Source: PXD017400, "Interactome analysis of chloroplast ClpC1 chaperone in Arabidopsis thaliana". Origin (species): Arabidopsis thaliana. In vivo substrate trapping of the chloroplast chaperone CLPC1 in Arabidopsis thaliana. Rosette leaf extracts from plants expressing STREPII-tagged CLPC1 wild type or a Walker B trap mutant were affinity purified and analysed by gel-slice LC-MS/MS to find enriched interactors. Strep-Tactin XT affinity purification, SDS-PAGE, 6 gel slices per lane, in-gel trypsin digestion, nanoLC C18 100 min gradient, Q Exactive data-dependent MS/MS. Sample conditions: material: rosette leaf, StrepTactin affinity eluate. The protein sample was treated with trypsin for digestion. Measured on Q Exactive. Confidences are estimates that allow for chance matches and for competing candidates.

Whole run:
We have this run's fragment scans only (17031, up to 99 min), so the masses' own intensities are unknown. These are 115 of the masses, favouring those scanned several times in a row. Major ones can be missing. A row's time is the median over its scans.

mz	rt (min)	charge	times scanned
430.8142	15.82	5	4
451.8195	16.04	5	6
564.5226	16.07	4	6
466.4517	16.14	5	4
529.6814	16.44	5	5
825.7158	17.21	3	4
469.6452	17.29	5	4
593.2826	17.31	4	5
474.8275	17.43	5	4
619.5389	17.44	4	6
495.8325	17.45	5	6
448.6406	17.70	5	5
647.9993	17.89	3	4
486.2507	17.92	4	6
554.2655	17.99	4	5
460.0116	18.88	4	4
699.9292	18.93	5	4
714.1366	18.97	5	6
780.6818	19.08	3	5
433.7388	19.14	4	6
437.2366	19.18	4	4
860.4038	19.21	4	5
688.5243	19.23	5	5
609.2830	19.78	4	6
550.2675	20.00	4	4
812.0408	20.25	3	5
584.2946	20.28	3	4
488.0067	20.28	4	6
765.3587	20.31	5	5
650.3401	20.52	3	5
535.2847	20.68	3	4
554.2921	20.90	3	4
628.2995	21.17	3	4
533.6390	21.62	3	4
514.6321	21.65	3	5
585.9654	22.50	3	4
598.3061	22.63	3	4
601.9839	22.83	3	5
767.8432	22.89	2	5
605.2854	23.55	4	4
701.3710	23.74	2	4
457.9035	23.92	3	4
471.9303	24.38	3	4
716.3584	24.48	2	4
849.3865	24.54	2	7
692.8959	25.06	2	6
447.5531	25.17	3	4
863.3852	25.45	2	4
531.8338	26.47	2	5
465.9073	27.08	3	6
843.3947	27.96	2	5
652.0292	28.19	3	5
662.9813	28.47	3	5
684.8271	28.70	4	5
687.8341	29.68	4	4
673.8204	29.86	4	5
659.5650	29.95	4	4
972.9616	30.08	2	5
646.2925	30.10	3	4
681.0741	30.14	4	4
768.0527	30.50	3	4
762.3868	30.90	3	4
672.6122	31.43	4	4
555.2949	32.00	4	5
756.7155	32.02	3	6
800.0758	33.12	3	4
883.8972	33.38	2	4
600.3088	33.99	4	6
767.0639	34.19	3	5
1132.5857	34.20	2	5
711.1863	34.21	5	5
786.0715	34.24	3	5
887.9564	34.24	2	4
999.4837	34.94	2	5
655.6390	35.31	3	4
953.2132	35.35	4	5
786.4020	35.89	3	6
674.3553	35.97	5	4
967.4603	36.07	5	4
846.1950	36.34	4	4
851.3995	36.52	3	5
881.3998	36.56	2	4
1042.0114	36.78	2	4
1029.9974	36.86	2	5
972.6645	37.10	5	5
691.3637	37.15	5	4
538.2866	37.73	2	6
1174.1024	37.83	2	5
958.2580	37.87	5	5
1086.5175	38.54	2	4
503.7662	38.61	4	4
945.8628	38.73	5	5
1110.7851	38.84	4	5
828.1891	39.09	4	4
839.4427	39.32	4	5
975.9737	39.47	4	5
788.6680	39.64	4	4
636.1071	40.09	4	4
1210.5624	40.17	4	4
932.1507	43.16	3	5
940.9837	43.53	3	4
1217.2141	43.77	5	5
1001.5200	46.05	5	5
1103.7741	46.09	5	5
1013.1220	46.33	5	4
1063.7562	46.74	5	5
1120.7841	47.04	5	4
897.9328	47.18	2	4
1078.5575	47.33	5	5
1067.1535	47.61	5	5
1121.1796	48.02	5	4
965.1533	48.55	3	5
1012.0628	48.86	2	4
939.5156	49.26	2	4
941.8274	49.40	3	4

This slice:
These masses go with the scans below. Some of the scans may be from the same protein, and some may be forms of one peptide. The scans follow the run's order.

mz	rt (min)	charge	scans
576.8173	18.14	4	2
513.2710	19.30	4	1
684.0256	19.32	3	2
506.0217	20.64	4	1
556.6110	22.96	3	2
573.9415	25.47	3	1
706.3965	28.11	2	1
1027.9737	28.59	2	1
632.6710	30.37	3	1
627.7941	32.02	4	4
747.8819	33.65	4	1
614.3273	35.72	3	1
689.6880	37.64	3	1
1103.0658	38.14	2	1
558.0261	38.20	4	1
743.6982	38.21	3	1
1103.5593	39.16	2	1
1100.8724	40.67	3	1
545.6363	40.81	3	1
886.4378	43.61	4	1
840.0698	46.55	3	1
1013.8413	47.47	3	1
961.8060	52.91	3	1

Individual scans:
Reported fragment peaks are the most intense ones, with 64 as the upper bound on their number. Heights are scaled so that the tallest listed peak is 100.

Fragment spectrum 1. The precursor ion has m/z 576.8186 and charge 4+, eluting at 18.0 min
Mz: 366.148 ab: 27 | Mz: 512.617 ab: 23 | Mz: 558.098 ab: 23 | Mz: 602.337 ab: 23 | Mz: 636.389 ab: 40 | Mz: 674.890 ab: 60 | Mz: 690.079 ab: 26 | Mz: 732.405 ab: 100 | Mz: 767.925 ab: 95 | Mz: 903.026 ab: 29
Hits:
#1 EGQSVGVIADGIDKNGKPHKVR [60%]
From: Ferredoxin--NADP reductase, leaf isozyme 2, chloroplastic (LFNR2, Q8W493), if the peptide is right
Fragment annotation: 732.405 y13 2+, 767.925 y14 2+, 674.890 y12 2+, 636.389 y5

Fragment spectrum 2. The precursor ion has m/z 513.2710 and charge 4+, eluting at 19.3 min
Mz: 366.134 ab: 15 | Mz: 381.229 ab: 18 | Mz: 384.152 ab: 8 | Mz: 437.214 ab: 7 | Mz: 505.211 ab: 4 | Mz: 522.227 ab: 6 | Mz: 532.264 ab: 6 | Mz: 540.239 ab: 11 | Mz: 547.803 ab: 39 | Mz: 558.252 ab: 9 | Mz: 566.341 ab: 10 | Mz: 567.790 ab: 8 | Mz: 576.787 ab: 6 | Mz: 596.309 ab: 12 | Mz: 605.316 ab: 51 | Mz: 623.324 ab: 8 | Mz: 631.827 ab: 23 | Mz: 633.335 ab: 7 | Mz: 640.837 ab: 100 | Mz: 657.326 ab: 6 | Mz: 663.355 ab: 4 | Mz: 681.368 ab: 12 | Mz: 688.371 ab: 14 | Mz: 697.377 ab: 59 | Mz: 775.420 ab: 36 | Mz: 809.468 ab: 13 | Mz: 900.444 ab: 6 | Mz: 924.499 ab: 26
Hits:
#1 EGQSVGVIADGIDKN(deam)GKPHK [98%]
From: Ferredoxin--NADP reductase, leaf isozyme 2, chloroplastic (LFNR2, Q8W493)
Fragment annotation: 640.837 y12 2+, 697.377 y13 2+, 605.316 y11 2+, 547.803 y10 2+, 775.420 y15 2+, 924.499 y8, 631.827 y12-H2O 2+, 381.229 y3, 688.371 y13-H2O 2+, 809.468 y7, 596.309 y11-H2O 2+, 681.368 y6, 540.239 b6-H2O, 566.341 y5, 558.252 b6, 384.152 b4-H2O, 657.326 b7

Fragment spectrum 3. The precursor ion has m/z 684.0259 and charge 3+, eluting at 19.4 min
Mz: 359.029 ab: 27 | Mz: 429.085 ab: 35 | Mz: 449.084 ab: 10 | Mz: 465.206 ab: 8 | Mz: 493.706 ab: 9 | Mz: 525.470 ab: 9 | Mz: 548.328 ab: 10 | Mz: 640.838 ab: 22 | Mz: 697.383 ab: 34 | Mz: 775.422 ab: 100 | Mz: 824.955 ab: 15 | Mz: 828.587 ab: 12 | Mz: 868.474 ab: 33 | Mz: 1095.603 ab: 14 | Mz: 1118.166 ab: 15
The same neutral mass as scan 2, in a different charge state and at about the same time. Recurring here: that scan's y12 2+, y13 2+ and y15 2+.
Hits:
#1 EGQSVGVIADGIDKN(deam)GKPHK [65%]
From: Ferredoxin--NADP reductase, leaf isozyme 2, chloroplastic (LFNR2, Q8W493), if the peptide is right
Fragment annotation: 775.422 y15 2+, 697.383 y13 2+, 868.474 y17 2+, 640.838 y12 2+, 824.955 y16 2+

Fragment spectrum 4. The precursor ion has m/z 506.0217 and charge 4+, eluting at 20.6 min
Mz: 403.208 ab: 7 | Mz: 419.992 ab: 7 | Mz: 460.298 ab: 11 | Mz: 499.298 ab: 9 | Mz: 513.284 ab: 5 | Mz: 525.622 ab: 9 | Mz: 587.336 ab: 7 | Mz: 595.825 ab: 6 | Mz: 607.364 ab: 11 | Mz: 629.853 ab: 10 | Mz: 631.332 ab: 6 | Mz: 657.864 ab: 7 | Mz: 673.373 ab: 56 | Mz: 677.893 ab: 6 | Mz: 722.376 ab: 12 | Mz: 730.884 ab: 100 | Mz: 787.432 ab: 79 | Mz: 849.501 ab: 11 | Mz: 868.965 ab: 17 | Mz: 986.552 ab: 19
Hits:
#1 ANVYLDSSGKHNKFAITR [90%]
From: ACT domain-containing protein ACR11 (ACR11, Q9FZ47)
Fragment annotation: 730.884 y13 2+, 787.432 y14 2+, 673.373 y12 2+, 986.552 y8, 868.965 y15 2+, 722.376 y13-NH3 2+, 849.501 y7, 460.298 y4, 607.364 y5, 629.853 y11 2+

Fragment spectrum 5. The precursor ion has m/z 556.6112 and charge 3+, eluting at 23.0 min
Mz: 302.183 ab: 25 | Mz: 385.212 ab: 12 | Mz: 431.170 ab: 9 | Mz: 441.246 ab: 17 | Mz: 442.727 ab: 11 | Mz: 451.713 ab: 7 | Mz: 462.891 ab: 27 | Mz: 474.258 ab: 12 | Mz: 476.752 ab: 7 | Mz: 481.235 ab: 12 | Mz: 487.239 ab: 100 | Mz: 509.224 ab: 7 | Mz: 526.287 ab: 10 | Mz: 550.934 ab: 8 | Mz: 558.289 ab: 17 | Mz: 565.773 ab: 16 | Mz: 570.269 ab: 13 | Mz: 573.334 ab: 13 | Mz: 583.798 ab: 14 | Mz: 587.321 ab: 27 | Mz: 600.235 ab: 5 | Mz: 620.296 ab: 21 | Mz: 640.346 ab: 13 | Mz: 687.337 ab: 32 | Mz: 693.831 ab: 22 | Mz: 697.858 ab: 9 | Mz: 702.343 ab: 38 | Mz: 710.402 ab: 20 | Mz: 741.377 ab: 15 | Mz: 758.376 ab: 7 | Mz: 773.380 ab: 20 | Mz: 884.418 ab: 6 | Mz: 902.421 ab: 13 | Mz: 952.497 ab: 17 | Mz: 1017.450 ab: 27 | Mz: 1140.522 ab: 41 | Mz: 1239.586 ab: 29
Hits:
#1 WSDLDVNQHVNNVK [99%]
From: Palmitoyl-acyl carrier protein thioesterase, chloroplastic (FATB, Q9SJE2)
Fragment annotation: 710.402 y6, 952.497 y8, 741.377 y13 2+, 583.798 y10 2+, 640.346 y11 2+, 573.334 y5, 474.258 y4, 526.287 y9 2+, 697.858 y12 2+, 550.934 prec-NH3 3+, 476.752 y8 2+

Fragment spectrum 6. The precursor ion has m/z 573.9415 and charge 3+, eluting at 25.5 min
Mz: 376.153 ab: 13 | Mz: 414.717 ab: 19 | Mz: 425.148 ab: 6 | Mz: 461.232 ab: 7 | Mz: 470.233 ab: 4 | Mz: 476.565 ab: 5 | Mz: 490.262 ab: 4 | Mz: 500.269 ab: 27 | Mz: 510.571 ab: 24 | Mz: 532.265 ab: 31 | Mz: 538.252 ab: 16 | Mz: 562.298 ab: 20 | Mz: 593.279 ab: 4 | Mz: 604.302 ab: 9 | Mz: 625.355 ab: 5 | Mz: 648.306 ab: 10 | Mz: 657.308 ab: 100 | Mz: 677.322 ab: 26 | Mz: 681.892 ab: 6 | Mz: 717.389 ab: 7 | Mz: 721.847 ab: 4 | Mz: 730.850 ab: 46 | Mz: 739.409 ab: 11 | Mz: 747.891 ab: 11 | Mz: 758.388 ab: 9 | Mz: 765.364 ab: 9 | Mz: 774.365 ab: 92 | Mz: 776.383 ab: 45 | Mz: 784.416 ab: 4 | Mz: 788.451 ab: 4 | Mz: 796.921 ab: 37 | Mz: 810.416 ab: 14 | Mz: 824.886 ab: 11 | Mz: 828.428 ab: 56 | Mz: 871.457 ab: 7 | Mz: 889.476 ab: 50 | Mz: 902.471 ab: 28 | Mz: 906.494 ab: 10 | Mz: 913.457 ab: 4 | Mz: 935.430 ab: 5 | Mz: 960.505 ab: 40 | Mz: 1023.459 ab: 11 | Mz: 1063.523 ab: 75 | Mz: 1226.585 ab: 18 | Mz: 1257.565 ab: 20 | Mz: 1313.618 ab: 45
Hits:
#1 ATSFSYC(pam)LVDRDSGK [75%]
From: Protein ASPARTIC PROTEASE IN GUARD CELL 1 (ASPG1, Q9LS40), if the peptide is right
Fragment annotation: 657.308 y11 2+, 774.365 y13 2+, 1063.523 y9, 889.476 y8, 730.850 y12 2+, 776.383 y7, 1313.618 y11, 532.265 y9 2+, 677.322 y6, 562.298 y5, 1226.585 y10, 824.886 y14 2+, 648.306 y11-H2O 2+, 758.388 y7-H2O, 765.364 y13-H2O 2+, 871.457 y8-H2O, 425.148 int SYC(pam), 721.847 y12-H2O 2+

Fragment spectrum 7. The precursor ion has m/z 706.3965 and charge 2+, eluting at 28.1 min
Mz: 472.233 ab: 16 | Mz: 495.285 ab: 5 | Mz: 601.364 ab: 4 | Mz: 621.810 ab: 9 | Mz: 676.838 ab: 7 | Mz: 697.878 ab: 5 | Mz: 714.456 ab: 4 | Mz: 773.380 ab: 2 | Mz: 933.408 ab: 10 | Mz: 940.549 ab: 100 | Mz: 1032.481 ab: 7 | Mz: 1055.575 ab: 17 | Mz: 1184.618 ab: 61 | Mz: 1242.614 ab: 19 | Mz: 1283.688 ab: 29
Hits:
#1 KVEDPELLEAIR [99%]
From: ACT domain-containing protein ACR11 (ACR11, Q9FZ47)
Fragment annotation: 940.549 y8, 1184.618 y10, 1283.688 y11, 1055.575 y9, 697.878 prec-NH3 2+, 714.456 y6, 601.364 y5

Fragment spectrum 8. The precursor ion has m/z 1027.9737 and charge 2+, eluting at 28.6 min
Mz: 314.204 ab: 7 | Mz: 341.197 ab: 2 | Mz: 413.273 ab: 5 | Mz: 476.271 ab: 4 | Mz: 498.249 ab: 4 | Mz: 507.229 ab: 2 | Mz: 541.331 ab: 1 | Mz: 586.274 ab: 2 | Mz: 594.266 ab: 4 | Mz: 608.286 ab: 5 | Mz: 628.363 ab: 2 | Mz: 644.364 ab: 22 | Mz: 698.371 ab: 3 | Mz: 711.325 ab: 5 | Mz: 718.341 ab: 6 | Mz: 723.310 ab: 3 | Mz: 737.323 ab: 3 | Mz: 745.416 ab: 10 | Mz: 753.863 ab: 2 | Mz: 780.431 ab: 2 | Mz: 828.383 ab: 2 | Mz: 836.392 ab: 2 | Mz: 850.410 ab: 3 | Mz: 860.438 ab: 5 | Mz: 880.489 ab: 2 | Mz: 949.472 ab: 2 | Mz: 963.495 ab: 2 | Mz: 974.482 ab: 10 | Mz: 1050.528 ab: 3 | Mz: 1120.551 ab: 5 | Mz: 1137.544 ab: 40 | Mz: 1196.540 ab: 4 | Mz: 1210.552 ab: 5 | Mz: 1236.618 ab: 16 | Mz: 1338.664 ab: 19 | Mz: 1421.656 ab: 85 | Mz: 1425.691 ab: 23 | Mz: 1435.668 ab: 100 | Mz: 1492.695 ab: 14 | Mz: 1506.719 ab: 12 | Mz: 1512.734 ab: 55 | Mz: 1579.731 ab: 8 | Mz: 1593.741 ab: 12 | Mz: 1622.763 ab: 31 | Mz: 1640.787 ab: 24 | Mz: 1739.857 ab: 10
Hits:
#1 SLTC(cam)SAPQC(cam)SLLETSAC(cam)R(me) [60%]
#2 SLTC(cam)SAPQC(cam)SLLE(me)TSAC(cam)R [25%]
From: Protein ASPARTIC PROTEASE IN GUARD CELL 1 (ASPG1, Q9LS40)
Fragment annotation, taking the likeliest candidate: 1435.668 y12, 1506.719 y13, 1593.741 y14, 718.341 y12 2+, 1210.552 y10, 608.286 y5, 737.323 y6, 1050.528 y9, 850.410 y7, 753.863 y13 2+, 963.495 y8, 507.229 y4

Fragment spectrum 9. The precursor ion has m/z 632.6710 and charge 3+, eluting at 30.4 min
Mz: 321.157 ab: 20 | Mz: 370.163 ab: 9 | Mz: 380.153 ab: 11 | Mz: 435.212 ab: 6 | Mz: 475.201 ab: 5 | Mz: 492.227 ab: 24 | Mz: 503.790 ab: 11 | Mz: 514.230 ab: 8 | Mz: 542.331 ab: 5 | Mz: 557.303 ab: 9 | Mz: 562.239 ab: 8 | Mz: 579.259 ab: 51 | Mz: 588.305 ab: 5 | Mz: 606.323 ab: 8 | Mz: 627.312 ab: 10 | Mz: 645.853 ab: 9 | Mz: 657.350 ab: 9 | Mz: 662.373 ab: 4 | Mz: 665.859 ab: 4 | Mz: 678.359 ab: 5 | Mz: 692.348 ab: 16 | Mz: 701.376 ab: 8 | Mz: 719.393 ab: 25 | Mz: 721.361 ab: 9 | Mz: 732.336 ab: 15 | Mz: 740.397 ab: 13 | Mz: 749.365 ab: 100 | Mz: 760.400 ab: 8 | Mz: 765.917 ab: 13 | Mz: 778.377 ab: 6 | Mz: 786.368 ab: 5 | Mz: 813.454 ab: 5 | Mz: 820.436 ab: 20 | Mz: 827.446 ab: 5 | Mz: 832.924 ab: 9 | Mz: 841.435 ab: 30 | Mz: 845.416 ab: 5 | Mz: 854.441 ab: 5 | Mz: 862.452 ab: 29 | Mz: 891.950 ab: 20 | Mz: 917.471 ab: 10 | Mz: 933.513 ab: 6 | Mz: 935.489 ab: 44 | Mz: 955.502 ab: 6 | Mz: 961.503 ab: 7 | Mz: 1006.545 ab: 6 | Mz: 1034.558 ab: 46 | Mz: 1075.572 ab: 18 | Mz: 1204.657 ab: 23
Hits:
#1 ITYDLSKNVIGLSGNK(me)C(cam) [90%]
From: Protein ASPARTIC PROTEASE IN GUARD CELL 1 (ASPG1, Q9LS40)
Fragment annotation: 749.365 y7, 579.259 y5, 1034.558 b9, 935.489 b8, 841.435 y15 2+, 862.452 y8, 492.227 y4, 1204.657 b11, 891.950 y16 2+, 321.157 y2, 1075.572 y10, 692.348 y6, 732.336 y7-NH3, 917.471 b8-H2O, 645.853 y12 2+, 832.924 y15-NH3 2+, 606.323 b5, 562.239 y5-NH3, 961.503 y9, 435.212 y3, 845.416 y8-NH3, 588.305 b5-H2O, 475.201 y4-NH3

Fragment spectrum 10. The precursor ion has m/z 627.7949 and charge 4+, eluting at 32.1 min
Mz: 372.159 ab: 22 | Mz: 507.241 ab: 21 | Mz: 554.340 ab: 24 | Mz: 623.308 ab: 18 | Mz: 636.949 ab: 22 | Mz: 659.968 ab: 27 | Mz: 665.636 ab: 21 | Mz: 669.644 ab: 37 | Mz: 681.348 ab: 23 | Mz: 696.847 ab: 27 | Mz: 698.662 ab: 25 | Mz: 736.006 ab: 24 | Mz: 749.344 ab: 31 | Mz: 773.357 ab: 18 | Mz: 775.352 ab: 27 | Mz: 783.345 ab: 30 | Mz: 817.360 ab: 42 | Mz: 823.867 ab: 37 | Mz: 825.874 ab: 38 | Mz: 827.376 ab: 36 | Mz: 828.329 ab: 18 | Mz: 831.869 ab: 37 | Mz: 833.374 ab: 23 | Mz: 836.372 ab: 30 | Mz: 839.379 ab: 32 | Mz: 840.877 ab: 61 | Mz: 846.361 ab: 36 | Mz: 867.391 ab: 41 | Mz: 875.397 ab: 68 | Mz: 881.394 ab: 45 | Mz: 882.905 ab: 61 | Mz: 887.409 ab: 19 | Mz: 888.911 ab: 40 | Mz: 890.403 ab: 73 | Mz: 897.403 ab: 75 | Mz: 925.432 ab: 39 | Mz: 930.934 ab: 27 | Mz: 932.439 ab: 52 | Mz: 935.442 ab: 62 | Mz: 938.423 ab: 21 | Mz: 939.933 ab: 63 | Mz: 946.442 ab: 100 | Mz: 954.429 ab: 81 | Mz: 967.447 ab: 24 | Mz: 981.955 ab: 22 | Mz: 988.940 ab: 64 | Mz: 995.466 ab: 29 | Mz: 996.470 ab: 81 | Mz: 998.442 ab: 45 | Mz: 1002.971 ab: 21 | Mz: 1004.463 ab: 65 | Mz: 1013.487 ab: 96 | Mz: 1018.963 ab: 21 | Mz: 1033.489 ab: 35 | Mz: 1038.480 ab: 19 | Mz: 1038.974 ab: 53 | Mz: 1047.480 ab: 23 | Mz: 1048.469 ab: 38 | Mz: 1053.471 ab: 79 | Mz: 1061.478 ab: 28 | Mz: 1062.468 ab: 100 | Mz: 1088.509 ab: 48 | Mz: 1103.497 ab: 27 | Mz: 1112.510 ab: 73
Hits: none found

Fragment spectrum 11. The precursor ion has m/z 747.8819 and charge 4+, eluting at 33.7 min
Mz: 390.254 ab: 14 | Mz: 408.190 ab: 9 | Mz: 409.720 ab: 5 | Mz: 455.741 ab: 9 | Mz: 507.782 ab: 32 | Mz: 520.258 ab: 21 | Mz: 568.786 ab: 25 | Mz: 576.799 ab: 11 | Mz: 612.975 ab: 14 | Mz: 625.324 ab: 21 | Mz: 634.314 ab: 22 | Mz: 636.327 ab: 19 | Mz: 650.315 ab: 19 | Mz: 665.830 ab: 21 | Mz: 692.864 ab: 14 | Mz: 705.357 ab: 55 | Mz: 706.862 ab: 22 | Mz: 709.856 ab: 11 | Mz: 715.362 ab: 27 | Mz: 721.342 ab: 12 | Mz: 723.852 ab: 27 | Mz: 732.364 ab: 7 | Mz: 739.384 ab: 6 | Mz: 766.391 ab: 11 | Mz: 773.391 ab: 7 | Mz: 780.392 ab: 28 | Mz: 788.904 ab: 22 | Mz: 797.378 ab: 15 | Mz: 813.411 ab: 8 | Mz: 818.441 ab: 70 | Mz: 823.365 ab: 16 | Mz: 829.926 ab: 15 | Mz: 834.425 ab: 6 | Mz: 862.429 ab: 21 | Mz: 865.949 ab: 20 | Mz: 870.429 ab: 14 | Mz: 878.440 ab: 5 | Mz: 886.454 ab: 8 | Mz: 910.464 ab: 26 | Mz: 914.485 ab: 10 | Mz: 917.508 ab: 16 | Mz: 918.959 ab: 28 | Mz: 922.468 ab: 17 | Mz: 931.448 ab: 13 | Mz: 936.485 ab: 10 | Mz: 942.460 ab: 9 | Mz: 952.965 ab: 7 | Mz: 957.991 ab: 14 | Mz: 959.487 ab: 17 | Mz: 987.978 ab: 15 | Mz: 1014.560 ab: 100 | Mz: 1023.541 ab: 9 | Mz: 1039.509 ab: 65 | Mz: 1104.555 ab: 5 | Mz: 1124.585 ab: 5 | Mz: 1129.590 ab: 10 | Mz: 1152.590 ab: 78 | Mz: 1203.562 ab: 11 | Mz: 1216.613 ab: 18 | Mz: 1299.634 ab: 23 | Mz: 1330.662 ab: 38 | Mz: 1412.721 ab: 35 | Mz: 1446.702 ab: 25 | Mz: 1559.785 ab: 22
Hits:
#1 IPEEVRGEIEPYFVNSDPVLAEDSRK [98%]
From: Palmitoyl-acyl carrier protein thioesterase, chloroplastic (FATB, Q9SJE2)
Fragment annotation: 1014.560 y9, 1152.590 b10, 818.441 y7, 705.357 y6, 1330.662 y12, 1412.721 b12, 507.782 y9 2+, 780.392 b13 2+, 918.959 y16 2+, 715.362 y13 2+, 910.464 b8, 788.904 y14 2+, 1559.785 b13, 634.314 y5, 706.862 b12 2+, 625.324 b11 2+, 665.830 y12 2+, 1216.613 y11, 917.508 y8, 829.926 b14 2+, 987.978 b17 2+, 612.975 y16 3+, 870.429 y15 2+, 576.799 b10 2+, 1129.590 y10, 408.190 int PYF, 1023.541 b9, 455.741 b8 2+, 1104.555 y19 2+, 409.720 y7 2+, 878.440 b15-NH3 2+

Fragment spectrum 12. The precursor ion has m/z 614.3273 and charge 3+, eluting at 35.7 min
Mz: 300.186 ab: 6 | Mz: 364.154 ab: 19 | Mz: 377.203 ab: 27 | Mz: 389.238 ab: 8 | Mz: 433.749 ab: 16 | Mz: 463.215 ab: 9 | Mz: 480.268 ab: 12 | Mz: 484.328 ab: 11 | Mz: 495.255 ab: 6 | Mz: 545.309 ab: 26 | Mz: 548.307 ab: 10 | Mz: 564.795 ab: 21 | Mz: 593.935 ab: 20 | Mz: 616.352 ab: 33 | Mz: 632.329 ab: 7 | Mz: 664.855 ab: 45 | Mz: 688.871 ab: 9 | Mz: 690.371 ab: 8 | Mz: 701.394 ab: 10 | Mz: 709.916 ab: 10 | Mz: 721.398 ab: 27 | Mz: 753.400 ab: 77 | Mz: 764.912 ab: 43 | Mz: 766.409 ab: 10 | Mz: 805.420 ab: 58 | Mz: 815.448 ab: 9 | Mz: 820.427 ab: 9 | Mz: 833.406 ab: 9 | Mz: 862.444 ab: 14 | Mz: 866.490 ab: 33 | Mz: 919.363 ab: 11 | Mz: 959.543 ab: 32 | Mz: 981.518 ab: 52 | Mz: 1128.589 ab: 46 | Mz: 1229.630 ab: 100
Hits:
#1 GGPTSLVTFDIHALQER [99%]
From: Ribose-phosphate pyrophosphokinase 3, chloroplastic (PRS3, Q93Z66)
Fragment annotation: 1229.630 y10, 753.400 y6, 981.518 y8, 1128.589 y9, 664.855 y11 2+, 764.912 y13 2+, 866.490 y7, 616.352 y5, 377.203 y6 2+, 721.398 y12 2+, 545.309 y4, 564.795 y9 2+, 364.154 int TFD, 433.749 y7 2+, 815.448 y14 2+, 495.255 b6-H2O

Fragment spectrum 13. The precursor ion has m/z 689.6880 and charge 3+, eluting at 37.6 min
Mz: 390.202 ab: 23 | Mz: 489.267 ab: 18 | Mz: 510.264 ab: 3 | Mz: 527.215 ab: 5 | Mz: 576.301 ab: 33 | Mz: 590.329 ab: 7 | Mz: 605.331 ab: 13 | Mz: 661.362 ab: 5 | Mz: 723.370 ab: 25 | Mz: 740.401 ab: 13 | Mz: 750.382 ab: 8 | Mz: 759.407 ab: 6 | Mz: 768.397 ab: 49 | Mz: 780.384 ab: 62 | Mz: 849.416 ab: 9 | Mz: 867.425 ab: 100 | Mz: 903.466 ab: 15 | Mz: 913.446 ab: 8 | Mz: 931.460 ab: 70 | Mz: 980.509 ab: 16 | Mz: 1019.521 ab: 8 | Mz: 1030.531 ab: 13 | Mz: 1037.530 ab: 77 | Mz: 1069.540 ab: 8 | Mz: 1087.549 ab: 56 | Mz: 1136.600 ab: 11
Hits:
#1 KIDTFYYVGLSGFSVGGEK [99%]
From: Protein ASPARTIC PROTEASE IN GUARD CELL 1 (ASPG1, Q9LS40)
Fragment annotation: 867.425 y9, 1037.530 y11, 931.460 b7, 1087.549 b9, 768.397 b6, 576.301 y6, 723.370 y7, 390.202 y4, 489.267 y5, 980.509 y10, 903.466 a7, 1030.531 b8, 740.401 a6, 605.331 b5, 1136.600 y12, 849.416 y9-H2O, 913.446 y17 2+, 750.382 b6-H2O, 1019.521 y11-H2O, 1069.540 b9-H2O, 527.215 int DTFY, 510.264 y11-H2O 2+

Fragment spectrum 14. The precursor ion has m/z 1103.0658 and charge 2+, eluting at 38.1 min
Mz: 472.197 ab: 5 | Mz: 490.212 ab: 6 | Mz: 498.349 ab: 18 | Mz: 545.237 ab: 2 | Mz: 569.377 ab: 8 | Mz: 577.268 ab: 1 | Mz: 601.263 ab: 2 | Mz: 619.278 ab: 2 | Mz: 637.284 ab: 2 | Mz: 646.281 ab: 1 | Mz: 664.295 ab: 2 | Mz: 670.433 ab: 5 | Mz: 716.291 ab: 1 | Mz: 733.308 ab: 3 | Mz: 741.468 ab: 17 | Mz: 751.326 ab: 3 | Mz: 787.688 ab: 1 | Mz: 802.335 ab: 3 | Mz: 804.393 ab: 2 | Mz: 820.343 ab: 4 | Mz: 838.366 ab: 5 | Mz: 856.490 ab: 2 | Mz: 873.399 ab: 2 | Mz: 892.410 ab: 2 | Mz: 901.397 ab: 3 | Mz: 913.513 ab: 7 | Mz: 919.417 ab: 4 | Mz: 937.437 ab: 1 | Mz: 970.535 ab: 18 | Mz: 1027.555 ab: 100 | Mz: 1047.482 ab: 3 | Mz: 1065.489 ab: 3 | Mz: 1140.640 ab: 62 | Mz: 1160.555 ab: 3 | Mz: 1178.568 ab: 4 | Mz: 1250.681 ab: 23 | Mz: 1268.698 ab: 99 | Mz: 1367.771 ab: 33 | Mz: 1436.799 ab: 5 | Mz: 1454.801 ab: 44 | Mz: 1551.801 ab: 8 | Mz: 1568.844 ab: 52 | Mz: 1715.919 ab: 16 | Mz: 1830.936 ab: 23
Hits:
#1 SSSLDFNSVQLGGGDATAPLLR [99%]
From: Protein ASPARTIC PROTEASE IN GUARD CELL 1 (ASPG1, Q9LS40)
Fragment annotation: 1027.555 y11, 1268.698 y13, 1140.640 y12, 1568.844 y16, 1454.801 y15, 1367.771 y14, 1250.681 y13-H2O, 1830.936 y18, 970.535 y10, 498.349 y4, 741.468 y7, 1715.919 y17, 569.377 y5, 1551.801 y16-NH3, 913.513 y9, 490.212 b5, 1436.799 y15-H2O, 670.433 y6, 838.366 b8, 820.343 b8-H2O, 919.417 b9-H2O, 1178.568 b11, 1160.555 b11-H2O, 1065.489 b10, 1047.482 b10-H2O, 733.308 b7-H2O, 751.326 b7, 856.490 y8, 637.284 b6, 619.278 b6-H2O, 937.437 b9

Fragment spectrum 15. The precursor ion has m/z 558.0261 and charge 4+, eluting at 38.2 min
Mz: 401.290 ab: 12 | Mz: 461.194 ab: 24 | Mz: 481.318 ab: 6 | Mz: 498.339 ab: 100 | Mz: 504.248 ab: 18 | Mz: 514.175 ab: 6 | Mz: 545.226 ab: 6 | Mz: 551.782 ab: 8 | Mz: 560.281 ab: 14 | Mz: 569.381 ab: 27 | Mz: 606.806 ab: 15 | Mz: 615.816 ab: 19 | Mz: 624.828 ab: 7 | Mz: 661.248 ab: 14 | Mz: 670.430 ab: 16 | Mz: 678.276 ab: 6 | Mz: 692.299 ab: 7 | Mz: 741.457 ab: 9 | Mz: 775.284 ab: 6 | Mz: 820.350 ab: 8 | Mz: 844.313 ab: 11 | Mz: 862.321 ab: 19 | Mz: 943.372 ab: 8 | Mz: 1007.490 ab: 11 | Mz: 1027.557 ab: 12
Hits:
#1 SSSLDFNSVQLGGGDATAPLLR, carrying an aluminium ion in place of three protons (+23.958 Da) at an undetermined site [40%]
From: Protein ASPARTIC PROTEASE IN GUARD CELL 1 (ASPG1, Q9LS40), if the peptide is right
Fragment annotation: 498.339 y4, 569.381 y5, 862.321 b8, 670.430 y6, 661.248 b6, 1027.557 y11, 401.290 y3, 844.313 b8-H2O, 741.457 y7, 943.372 b9-H2O, 481.318 y4-NH3, 775.284 b7, 514.175 b5

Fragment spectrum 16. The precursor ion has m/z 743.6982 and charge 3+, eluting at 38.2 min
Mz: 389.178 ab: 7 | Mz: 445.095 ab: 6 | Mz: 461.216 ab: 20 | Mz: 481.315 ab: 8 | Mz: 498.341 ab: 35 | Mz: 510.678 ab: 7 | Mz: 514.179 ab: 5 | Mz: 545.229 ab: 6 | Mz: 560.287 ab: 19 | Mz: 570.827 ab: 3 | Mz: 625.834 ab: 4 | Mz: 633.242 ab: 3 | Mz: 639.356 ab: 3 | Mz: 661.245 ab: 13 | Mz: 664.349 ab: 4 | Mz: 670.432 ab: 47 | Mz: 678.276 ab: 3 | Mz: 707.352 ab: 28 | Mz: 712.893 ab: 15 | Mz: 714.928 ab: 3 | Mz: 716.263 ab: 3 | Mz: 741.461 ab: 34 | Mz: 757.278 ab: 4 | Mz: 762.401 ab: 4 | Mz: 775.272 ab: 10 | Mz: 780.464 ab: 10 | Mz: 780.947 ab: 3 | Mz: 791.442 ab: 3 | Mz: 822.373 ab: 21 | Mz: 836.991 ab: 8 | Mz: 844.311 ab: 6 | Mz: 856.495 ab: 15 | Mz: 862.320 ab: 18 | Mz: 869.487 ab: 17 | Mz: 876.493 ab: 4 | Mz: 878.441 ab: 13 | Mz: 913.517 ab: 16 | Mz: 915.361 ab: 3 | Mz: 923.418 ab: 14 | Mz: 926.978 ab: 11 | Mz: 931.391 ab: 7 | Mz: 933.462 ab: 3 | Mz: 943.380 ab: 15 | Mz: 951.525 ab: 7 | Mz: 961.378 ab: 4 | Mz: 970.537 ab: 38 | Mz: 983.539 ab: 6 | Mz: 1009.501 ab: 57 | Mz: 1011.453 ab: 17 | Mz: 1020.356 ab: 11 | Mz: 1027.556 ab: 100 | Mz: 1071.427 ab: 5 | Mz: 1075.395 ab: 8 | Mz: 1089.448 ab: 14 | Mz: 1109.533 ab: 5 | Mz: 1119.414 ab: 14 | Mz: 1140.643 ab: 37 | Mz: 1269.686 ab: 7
Compared with scan 14, the neutral mass is about 23.96 Da heavier. The peaks in common include that scan's y4, y6, y7, y8, y9, y10, y11 and y12. Moved by the same mass: that scan's b5 to 514.179, b6 to 661.245, b8 to 862.320, b9 to 961.378, b10 to 1089.448.
Hits:
#1 SSSLDFNSVQLGGGDATAPLLR + an aluminium ion in place of three protons (+23.958 Da) (site open) [90%]
From: Protein ASPARTIC PROTEASE IN GUARD CELL 1 (ASPG1, Q9LS40)
Fragment annotation: 1027.556 y11, 670.432 y6, 970.537 y10, 1140.643 y12, 498.341 y4, 741.461 y7, 862.320 b8, 913.517 y9, 943.380 b9-H2O, 856.495 y8, 1089.448 b10, 661.245 b6, 481.315 y4-NH3, 844.311 b8-H2O, 1071.427 b10-H2O, 514.179 b5, 757.278 b7-H2O, 961.378 b9, 570.827 y12 2+

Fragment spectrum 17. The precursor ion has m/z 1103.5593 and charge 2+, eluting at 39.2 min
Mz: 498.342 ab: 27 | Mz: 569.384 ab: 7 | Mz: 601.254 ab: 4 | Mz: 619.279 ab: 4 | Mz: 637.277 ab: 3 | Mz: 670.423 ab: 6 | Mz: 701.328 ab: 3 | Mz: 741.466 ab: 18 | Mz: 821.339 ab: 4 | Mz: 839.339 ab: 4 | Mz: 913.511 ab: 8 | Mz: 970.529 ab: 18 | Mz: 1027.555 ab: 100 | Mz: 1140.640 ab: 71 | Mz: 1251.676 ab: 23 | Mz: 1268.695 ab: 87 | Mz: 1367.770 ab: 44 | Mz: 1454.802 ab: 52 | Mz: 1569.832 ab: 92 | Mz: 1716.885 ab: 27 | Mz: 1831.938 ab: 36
Against scan 14, this peptide measures about 0.99 Da heavier. Recurring here: that scan's y7, y9, y10, y11, y12, y13, y14 and y15. Moved by the same mass: that scan's b8 to 839.339, y16 to 1569.832, y17 to 1716.885, y18 to 1831.938.
Hits:
#1 SSSLDFN(deam)SVQLGGGDATAPLLR [99%]
From: Protein ASPARTIC PROTEASE IN GUARD CELL 1 (ASPG1, Q9LS40)
Fragment annotation: 1027.555 y11, 1569.832 y16, 1268.695 y13, 1140.640 y12, 1454.802 y15, 1367.770 y14, 1831.938 y18, 498.342 y4, 1716.885 y17, 1251.676 y13-NH3, 970.529 y10, 741.466 y7, 913.511 y9, 569.384 y5, 670.423 y6, 619.279 b6-H2O, 821.339 b8-H2O, 839.339 b8, 637.277 b6

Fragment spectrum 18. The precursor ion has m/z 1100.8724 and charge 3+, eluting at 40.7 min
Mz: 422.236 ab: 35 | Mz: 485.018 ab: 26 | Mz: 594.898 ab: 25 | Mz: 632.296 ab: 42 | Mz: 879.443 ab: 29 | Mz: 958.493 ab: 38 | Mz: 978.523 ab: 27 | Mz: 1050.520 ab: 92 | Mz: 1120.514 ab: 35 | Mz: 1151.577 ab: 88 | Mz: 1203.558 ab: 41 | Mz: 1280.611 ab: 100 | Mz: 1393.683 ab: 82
Hits:
#1 VYTVTGERADEDTIDELIETGNSEQIFQK [60%]
From: Syntaxin-132 (SYP132, Q8VZU2), if the peptide is right
Fragment annotation: 1280.611 y11, 1050.520 y9, 1151.577 y10, 1393.683 y12, 632.296 y11-NH3 2+, 1203.558 b11-H2O, 422.236 y3, 879.443 y7

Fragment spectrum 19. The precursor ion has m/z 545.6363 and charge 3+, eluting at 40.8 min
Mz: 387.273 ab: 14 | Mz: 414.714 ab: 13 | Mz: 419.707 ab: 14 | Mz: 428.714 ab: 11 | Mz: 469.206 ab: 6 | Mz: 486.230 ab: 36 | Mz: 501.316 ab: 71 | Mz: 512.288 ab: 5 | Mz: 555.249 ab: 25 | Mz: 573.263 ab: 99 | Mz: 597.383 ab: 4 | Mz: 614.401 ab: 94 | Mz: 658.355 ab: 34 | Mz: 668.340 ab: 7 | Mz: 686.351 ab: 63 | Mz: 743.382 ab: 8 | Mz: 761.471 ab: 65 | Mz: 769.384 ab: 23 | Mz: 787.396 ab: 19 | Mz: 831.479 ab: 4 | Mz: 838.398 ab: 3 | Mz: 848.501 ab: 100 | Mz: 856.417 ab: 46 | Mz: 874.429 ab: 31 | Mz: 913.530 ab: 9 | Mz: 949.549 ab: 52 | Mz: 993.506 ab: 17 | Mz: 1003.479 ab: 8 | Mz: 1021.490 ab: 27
Hits:
#1 RDVDSLTSFLNLVR [99%]
From: 5'-adenylylsulfate reductase 3, chloroplastic (APR3, P92980)
Fragment annotation: 848.501 y7, 573.263 b5, 614.401 y5, 501.316 y4, 761.471 y6, 686.351 b6, 949.549 y8, 856.417 b8-H2O, 486.230 b4, 658.355 a6, 874.429 b8, 1021.490 b9, 555.249 b5-H2O, 769.384 b7-H2O, 787.396 b7, 993.506 a9, 387.273 y3, 428.714 b8-H2O 2+, 1003.479 b9-H2O, 668.340 b6-H2O, 469.206 b4-NH3, 831.479 y7-NH3

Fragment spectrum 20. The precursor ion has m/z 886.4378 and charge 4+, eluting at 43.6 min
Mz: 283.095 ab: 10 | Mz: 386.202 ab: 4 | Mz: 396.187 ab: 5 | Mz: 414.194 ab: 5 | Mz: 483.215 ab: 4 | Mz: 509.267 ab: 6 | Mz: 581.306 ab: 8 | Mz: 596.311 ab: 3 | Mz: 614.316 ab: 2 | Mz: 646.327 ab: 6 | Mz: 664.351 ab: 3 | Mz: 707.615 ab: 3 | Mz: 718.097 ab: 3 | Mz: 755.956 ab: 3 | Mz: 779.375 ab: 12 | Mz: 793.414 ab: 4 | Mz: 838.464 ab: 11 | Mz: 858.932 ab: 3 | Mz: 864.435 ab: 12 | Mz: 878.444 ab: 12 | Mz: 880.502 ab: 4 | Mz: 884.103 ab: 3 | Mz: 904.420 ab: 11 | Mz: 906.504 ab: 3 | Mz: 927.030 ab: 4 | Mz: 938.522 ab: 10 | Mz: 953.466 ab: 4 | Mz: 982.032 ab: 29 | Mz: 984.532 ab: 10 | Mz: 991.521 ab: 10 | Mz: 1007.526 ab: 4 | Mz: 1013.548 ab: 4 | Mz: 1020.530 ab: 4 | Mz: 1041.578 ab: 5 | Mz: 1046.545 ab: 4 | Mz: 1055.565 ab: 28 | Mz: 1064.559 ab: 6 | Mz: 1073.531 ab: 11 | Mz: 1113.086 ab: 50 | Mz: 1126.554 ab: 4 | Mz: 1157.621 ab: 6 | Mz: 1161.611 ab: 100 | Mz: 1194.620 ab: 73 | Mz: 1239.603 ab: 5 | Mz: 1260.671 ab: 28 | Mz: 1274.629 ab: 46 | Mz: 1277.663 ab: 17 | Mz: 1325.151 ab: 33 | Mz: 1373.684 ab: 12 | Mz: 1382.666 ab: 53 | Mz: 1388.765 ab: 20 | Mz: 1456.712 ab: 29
Hits:
#1 GSSSISLFDTC(cam)YDFSSLSTVKVPTVAFHFTGGK [99%]
From: Protein ASPARTIC PROTEASE IN GUARD CELL 1 (ASPG1, Q9LS40)
Fragment annotation: 1161.611 y11, 1194.620 y22 2+, 1382.666 y25 2+, 1113.086 y21 2+, 1274.629 y23 2+, 1325.151 y24 2+, 982.032 y19 2+, 1260.671 y12, 1055.565 y20 2+, 1388.765 y13, 1373.684 y25-H2O 2+, 864.435 y8, 838.464 y16 2+, 938.522 y18 2+, 581.306 y11 2+, 1064.559 y10, 646.327 y6, 509.267 y5, 414.194 b5-H2O, 793.414 y7, 1046.545 y10-H2O, 614.316 b7-H2O

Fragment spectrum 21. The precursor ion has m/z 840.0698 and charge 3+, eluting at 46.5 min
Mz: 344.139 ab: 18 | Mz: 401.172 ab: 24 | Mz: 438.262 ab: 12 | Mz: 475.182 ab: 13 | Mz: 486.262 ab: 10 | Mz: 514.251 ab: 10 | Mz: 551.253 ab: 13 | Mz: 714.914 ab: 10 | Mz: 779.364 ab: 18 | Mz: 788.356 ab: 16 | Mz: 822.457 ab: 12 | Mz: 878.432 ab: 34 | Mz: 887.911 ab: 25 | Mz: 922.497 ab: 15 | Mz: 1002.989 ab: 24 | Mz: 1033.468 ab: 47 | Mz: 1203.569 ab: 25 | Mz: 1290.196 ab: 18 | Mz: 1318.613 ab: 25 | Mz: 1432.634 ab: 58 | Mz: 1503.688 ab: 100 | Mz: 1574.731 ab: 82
Hits:
#1 GIDDIMVSLAANDGIDW(diox)FDYKK [35%]
From: Ferredoxin--NADP reductase, leaf isozyme 2, chloroplastic (LFNR2, Q8W493), if the peptide is right
Fragment annotation: 1503.688 y12, 1574.731 y13, 1432.634 y11, 1033.468 y7, 887.911 y15 2+, 1318.613 y10, 1203.569 y9, 1002.989 y17 2+, 401.172 b4, 779.364 y13-NH3 2+, 486.262 a5, 514.251 b5

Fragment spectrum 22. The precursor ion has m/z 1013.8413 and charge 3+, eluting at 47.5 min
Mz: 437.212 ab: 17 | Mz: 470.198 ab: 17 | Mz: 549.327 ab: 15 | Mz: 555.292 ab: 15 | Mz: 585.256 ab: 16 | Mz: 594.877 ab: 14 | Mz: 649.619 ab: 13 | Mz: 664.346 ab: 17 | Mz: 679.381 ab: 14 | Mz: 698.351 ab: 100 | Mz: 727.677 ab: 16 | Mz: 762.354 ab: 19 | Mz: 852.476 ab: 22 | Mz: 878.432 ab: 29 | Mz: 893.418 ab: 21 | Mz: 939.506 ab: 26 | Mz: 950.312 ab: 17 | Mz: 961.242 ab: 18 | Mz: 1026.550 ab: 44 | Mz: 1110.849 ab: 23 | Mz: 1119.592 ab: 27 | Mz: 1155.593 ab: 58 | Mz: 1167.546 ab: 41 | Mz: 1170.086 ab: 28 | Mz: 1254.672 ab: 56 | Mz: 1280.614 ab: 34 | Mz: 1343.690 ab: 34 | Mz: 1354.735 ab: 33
Hits:
#1 RDPSEIPWADLGADYVVESSGVFTTLSK [90%]
From: Glyceraldehyde-3-phosphate dehydrogenase GAPCP1, chloroplastic (GAPCP1, Q9SAJ6)
Fragment annotation: 698.351 b6, 1155.593 y11, 1254.672 y12, 1026.550 y10, 1167.546 b10, 1280.614 b11, 939.506 y9, 852.476 y8, 893.418 b16 2+, 762.354 b14 2+, 585.256 b5, 549.327 y5

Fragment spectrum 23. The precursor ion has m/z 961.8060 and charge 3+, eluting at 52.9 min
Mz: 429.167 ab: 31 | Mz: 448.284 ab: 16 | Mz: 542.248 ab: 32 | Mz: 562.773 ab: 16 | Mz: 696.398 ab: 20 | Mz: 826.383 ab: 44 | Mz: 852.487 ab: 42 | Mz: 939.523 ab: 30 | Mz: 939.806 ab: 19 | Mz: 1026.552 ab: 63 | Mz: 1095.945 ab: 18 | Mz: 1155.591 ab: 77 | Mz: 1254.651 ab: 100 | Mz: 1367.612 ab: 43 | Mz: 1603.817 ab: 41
Relative to scan 22, the neutral mass is about 156.11 Da lighter. Shared peaks include that scan's y8, y9, y10, y11 and y12. Shifted by that mass: that scan's b6 to 542.248 (b5 here).
Hits:
#1 DPSEIPWADLGADYVVESSGVFTTLSK [90%]
From: Glyceraldehyde-3-phosphate dehydrogenase GAPCP1, chloroplastic (GAPCP1, Q9SAJ6)
Fragment annotation: 1254.651 y12, 1155.591 y11, 1026.552 y10, 1367.612 b13, 852.487 y8, 542.248 b5, 429.167 b4, 939.523 y9, 696.398 y6, 448.284 y4

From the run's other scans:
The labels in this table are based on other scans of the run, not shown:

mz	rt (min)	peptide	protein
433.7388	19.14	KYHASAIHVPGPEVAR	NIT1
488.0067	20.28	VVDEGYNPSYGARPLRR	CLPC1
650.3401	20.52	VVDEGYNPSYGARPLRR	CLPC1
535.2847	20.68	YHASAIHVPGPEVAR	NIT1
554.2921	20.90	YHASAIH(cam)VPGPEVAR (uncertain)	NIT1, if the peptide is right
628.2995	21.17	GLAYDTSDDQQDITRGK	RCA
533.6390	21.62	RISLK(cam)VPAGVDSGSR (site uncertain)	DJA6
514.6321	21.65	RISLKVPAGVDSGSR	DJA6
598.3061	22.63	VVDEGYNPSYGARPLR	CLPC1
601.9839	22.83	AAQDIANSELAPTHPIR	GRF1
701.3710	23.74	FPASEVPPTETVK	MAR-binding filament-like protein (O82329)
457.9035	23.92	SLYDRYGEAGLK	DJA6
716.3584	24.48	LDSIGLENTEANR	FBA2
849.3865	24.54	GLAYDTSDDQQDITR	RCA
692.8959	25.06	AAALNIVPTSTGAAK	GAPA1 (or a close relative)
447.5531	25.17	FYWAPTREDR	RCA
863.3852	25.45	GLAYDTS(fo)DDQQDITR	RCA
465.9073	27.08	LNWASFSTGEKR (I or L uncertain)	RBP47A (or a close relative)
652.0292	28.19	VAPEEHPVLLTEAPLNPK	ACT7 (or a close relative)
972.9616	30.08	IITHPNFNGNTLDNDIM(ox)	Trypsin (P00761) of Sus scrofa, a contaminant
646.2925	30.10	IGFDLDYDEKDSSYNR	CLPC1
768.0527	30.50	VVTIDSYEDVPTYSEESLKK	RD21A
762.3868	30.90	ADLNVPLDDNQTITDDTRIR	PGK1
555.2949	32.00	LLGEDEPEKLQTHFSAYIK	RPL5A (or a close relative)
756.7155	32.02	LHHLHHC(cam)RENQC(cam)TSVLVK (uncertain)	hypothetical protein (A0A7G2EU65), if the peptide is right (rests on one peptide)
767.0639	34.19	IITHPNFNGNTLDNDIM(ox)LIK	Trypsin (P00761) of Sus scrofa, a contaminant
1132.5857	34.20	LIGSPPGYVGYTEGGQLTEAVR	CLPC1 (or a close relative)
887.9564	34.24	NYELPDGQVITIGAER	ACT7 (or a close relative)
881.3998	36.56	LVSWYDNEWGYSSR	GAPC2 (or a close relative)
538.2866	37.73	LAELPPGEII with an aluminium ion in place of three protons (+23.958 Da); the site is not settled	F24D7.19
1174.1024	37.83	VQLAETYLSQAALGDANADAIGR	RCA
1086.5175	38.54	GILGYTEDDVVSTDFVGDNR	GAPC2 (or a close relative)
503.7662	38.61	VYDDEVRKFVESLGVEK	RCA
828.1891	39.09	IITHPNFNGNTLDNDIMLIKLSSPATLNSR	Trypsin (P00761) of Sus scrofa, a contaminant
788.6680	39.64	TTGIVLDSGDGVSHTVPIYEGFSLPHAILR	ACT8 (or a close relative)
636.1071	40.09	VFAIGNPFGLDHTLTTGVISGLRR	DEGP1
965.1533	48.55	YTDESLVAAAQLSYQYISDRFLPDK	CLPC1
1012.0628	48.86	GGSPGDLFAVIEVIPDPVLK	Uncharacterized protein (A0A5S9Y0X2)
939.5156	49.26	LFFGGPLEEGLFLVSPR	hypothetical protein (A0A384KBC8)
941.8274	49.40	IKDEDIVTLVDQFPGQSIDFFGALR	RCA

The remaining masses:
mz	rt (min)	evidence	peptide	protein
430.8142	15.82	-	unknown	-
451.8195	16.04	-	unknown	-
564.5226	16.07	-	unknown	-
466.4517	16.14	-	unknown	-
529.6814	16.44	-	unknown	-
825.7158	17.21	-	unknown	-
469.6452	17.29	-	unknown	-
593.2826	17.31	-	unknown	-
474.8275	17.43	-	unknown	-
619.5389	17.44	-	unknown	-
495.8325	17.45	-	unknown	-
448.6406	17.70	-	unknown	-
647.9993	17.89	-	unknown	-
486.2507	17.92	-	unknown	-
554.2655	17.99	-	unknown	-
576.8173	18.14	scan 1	EGQSVGVIADGIDKNGKPHKVR (uncertain)	LFNR2, if the peptide is right
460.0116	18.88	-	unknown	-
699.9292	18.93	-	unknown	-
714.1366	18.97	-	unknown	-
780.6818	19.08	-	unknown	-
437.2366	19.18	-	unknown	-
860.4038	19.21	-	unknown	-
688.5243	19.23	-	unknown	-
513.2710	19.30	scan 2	EGQSVGVIADGIDKN(deam)GKPHK	LFNR2
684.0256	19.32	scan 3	EGQSVGVIADGIDKN(deam)GKPHK (uncertain)	LFNR2, if the peptide is right
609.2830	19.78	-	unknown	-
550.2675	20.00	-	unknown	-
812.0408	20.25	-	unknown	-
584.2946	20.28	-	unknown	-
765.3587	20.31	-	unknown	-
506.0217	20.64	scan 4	ANVYLDSSGKHNKFAITR	ACR11
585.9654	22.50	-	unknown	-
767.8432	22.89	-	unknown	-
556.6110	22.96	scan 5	WSDLDVNQHVNNVK	FATB
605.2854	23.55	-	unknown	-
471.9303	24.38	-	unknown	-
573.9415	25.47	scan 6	ATSFSYC(pam)LVDRDSGK (uncertain)	ASPG1, if the peptide is right
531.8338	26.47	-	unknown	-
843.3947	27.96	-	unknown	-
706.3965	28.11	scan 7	KVEDPELLEAIR	ACR11
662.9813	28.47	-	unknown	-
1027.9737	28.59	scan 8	SLTC(cam)SAPQC(cam)SLLETSAC(cam)R(me) (site uncertain)	ASPG1
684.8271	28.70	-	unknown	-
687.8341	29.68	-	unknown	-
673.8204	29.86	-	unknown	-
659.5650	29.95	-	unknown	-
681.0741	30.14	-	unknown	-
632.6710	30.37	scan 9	ITYDLSKNVIGLSGNK(me)C(cam)	ASPG1
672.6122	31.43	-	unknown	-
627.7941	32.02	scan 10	unknown	-
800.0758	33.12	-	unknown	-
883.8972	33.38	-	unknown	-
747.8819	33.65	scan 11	IPEEVRGEIEPYFVNSDPVLAEDSRK	FATB
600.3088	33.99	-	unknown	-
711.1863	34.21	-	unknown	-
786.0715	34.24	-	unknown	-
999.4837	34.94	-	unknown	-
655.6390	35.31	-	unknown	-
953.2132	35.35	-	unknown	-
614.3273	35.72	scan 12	GGPTSLVTFDIHALQER	PRS3
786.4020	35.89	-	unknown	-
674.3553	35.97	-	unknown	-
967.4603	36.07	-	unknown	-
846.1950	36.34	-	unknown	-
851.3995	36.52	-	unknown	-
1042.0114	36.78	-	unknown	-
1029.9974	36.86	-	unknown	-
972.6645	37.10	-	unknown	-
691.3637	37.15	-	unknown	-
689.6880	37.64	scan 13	KIDTFYYVGLSGFSVGGEK	ASPG1
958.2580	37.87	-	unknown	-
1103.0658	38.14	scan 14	SSSLDFNSVQLGGGDATAPLLR	ASPG1
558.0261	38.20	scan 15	SSSLDFNSVQLGGGDATAPLLR plus an aluminium ion in place of three protons (+23.958 Da), site not determined (only a guess)	ASPG1, if the peptide is right
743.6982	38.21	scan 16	SSSLDFNSVQLGGGDATAPLLR and an aluminium ion in place of three protons (+23.958 Da), position not fixed by the fragments	ASPG1
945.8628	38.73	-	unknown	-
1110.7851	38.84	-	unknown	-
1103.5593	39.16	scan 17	SSSLDFN(deam)SVQLGGGDATAPLLR	ASPG1
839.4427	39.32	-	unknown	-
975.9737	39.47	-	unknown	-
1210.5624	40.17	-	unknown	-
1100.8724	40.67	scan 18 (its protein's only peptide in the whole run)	VYTVTGERADEDTIDELIETGNSEQIFQK (uncertain)	SYP132, if the peptide is right (rests on one peptide)
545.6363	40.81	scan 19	RDVDSLTSFLNLVR	APR3
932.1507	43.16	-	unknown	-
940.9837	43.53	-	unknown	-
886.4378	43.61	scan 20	GSSSISLFDTC(cam)YDFSSLSTVKVPTVAFHFTGGK	ASPG1
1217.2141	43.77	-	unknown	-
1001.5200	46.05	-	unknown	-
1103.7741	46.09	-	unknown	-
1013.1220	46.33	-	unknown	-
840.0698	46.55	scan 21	GIDDIMVSLAANDGIDW(diox)FDYKK (only a guess)	LFNR2, if the peptide is right
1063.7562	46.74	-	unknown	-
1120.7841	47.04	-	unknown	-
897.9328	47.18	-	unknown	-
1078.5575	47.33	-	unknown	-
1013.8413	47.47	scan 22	RDPSEIPWADLGADYVVESSGVFTTLSK	GAPCP1
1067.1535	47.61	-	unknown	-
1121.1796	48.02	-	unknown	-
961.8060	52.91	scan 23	DPSEIPWADLGADYVVESSGVFTTLSK	GAPCP1

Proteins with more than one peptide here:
- Scans 4 and 7: 2 peptides of ACT domain-containing protein ACR11 (ACR11, Q9FZ47). These scans cover residues 127-144 and 150-161 of its 290 residues.
- Scans 5 and 11: 2 peptides of Palmitoyl-acyl carrier protein thioesterase, chloroplastic (FATB, Q9SJE2). These scans cover residues 264-289 and 309-322 of its 412 residues.
- Scans 8, 9, 13, 14, 16, 17 and 20: 5 peptides of Protein ASPARTIC PROTEASE IN GUARD CELL 1 (ASPG1, Q9LS40). These scans cover residues 214-231, 316-337, 340-358, 409-441 and 484-500 of its 500 residues. Scans 6 and 15 may belong here too.
- Scans 22 and 23: 2 peptides of Glyceraldehyde-3-phosphate dehydrogenase GAPCP1, chloroplastic (GAPCP1, Q9SAJ6). These scans cover residues 164-191 of its 422 residues.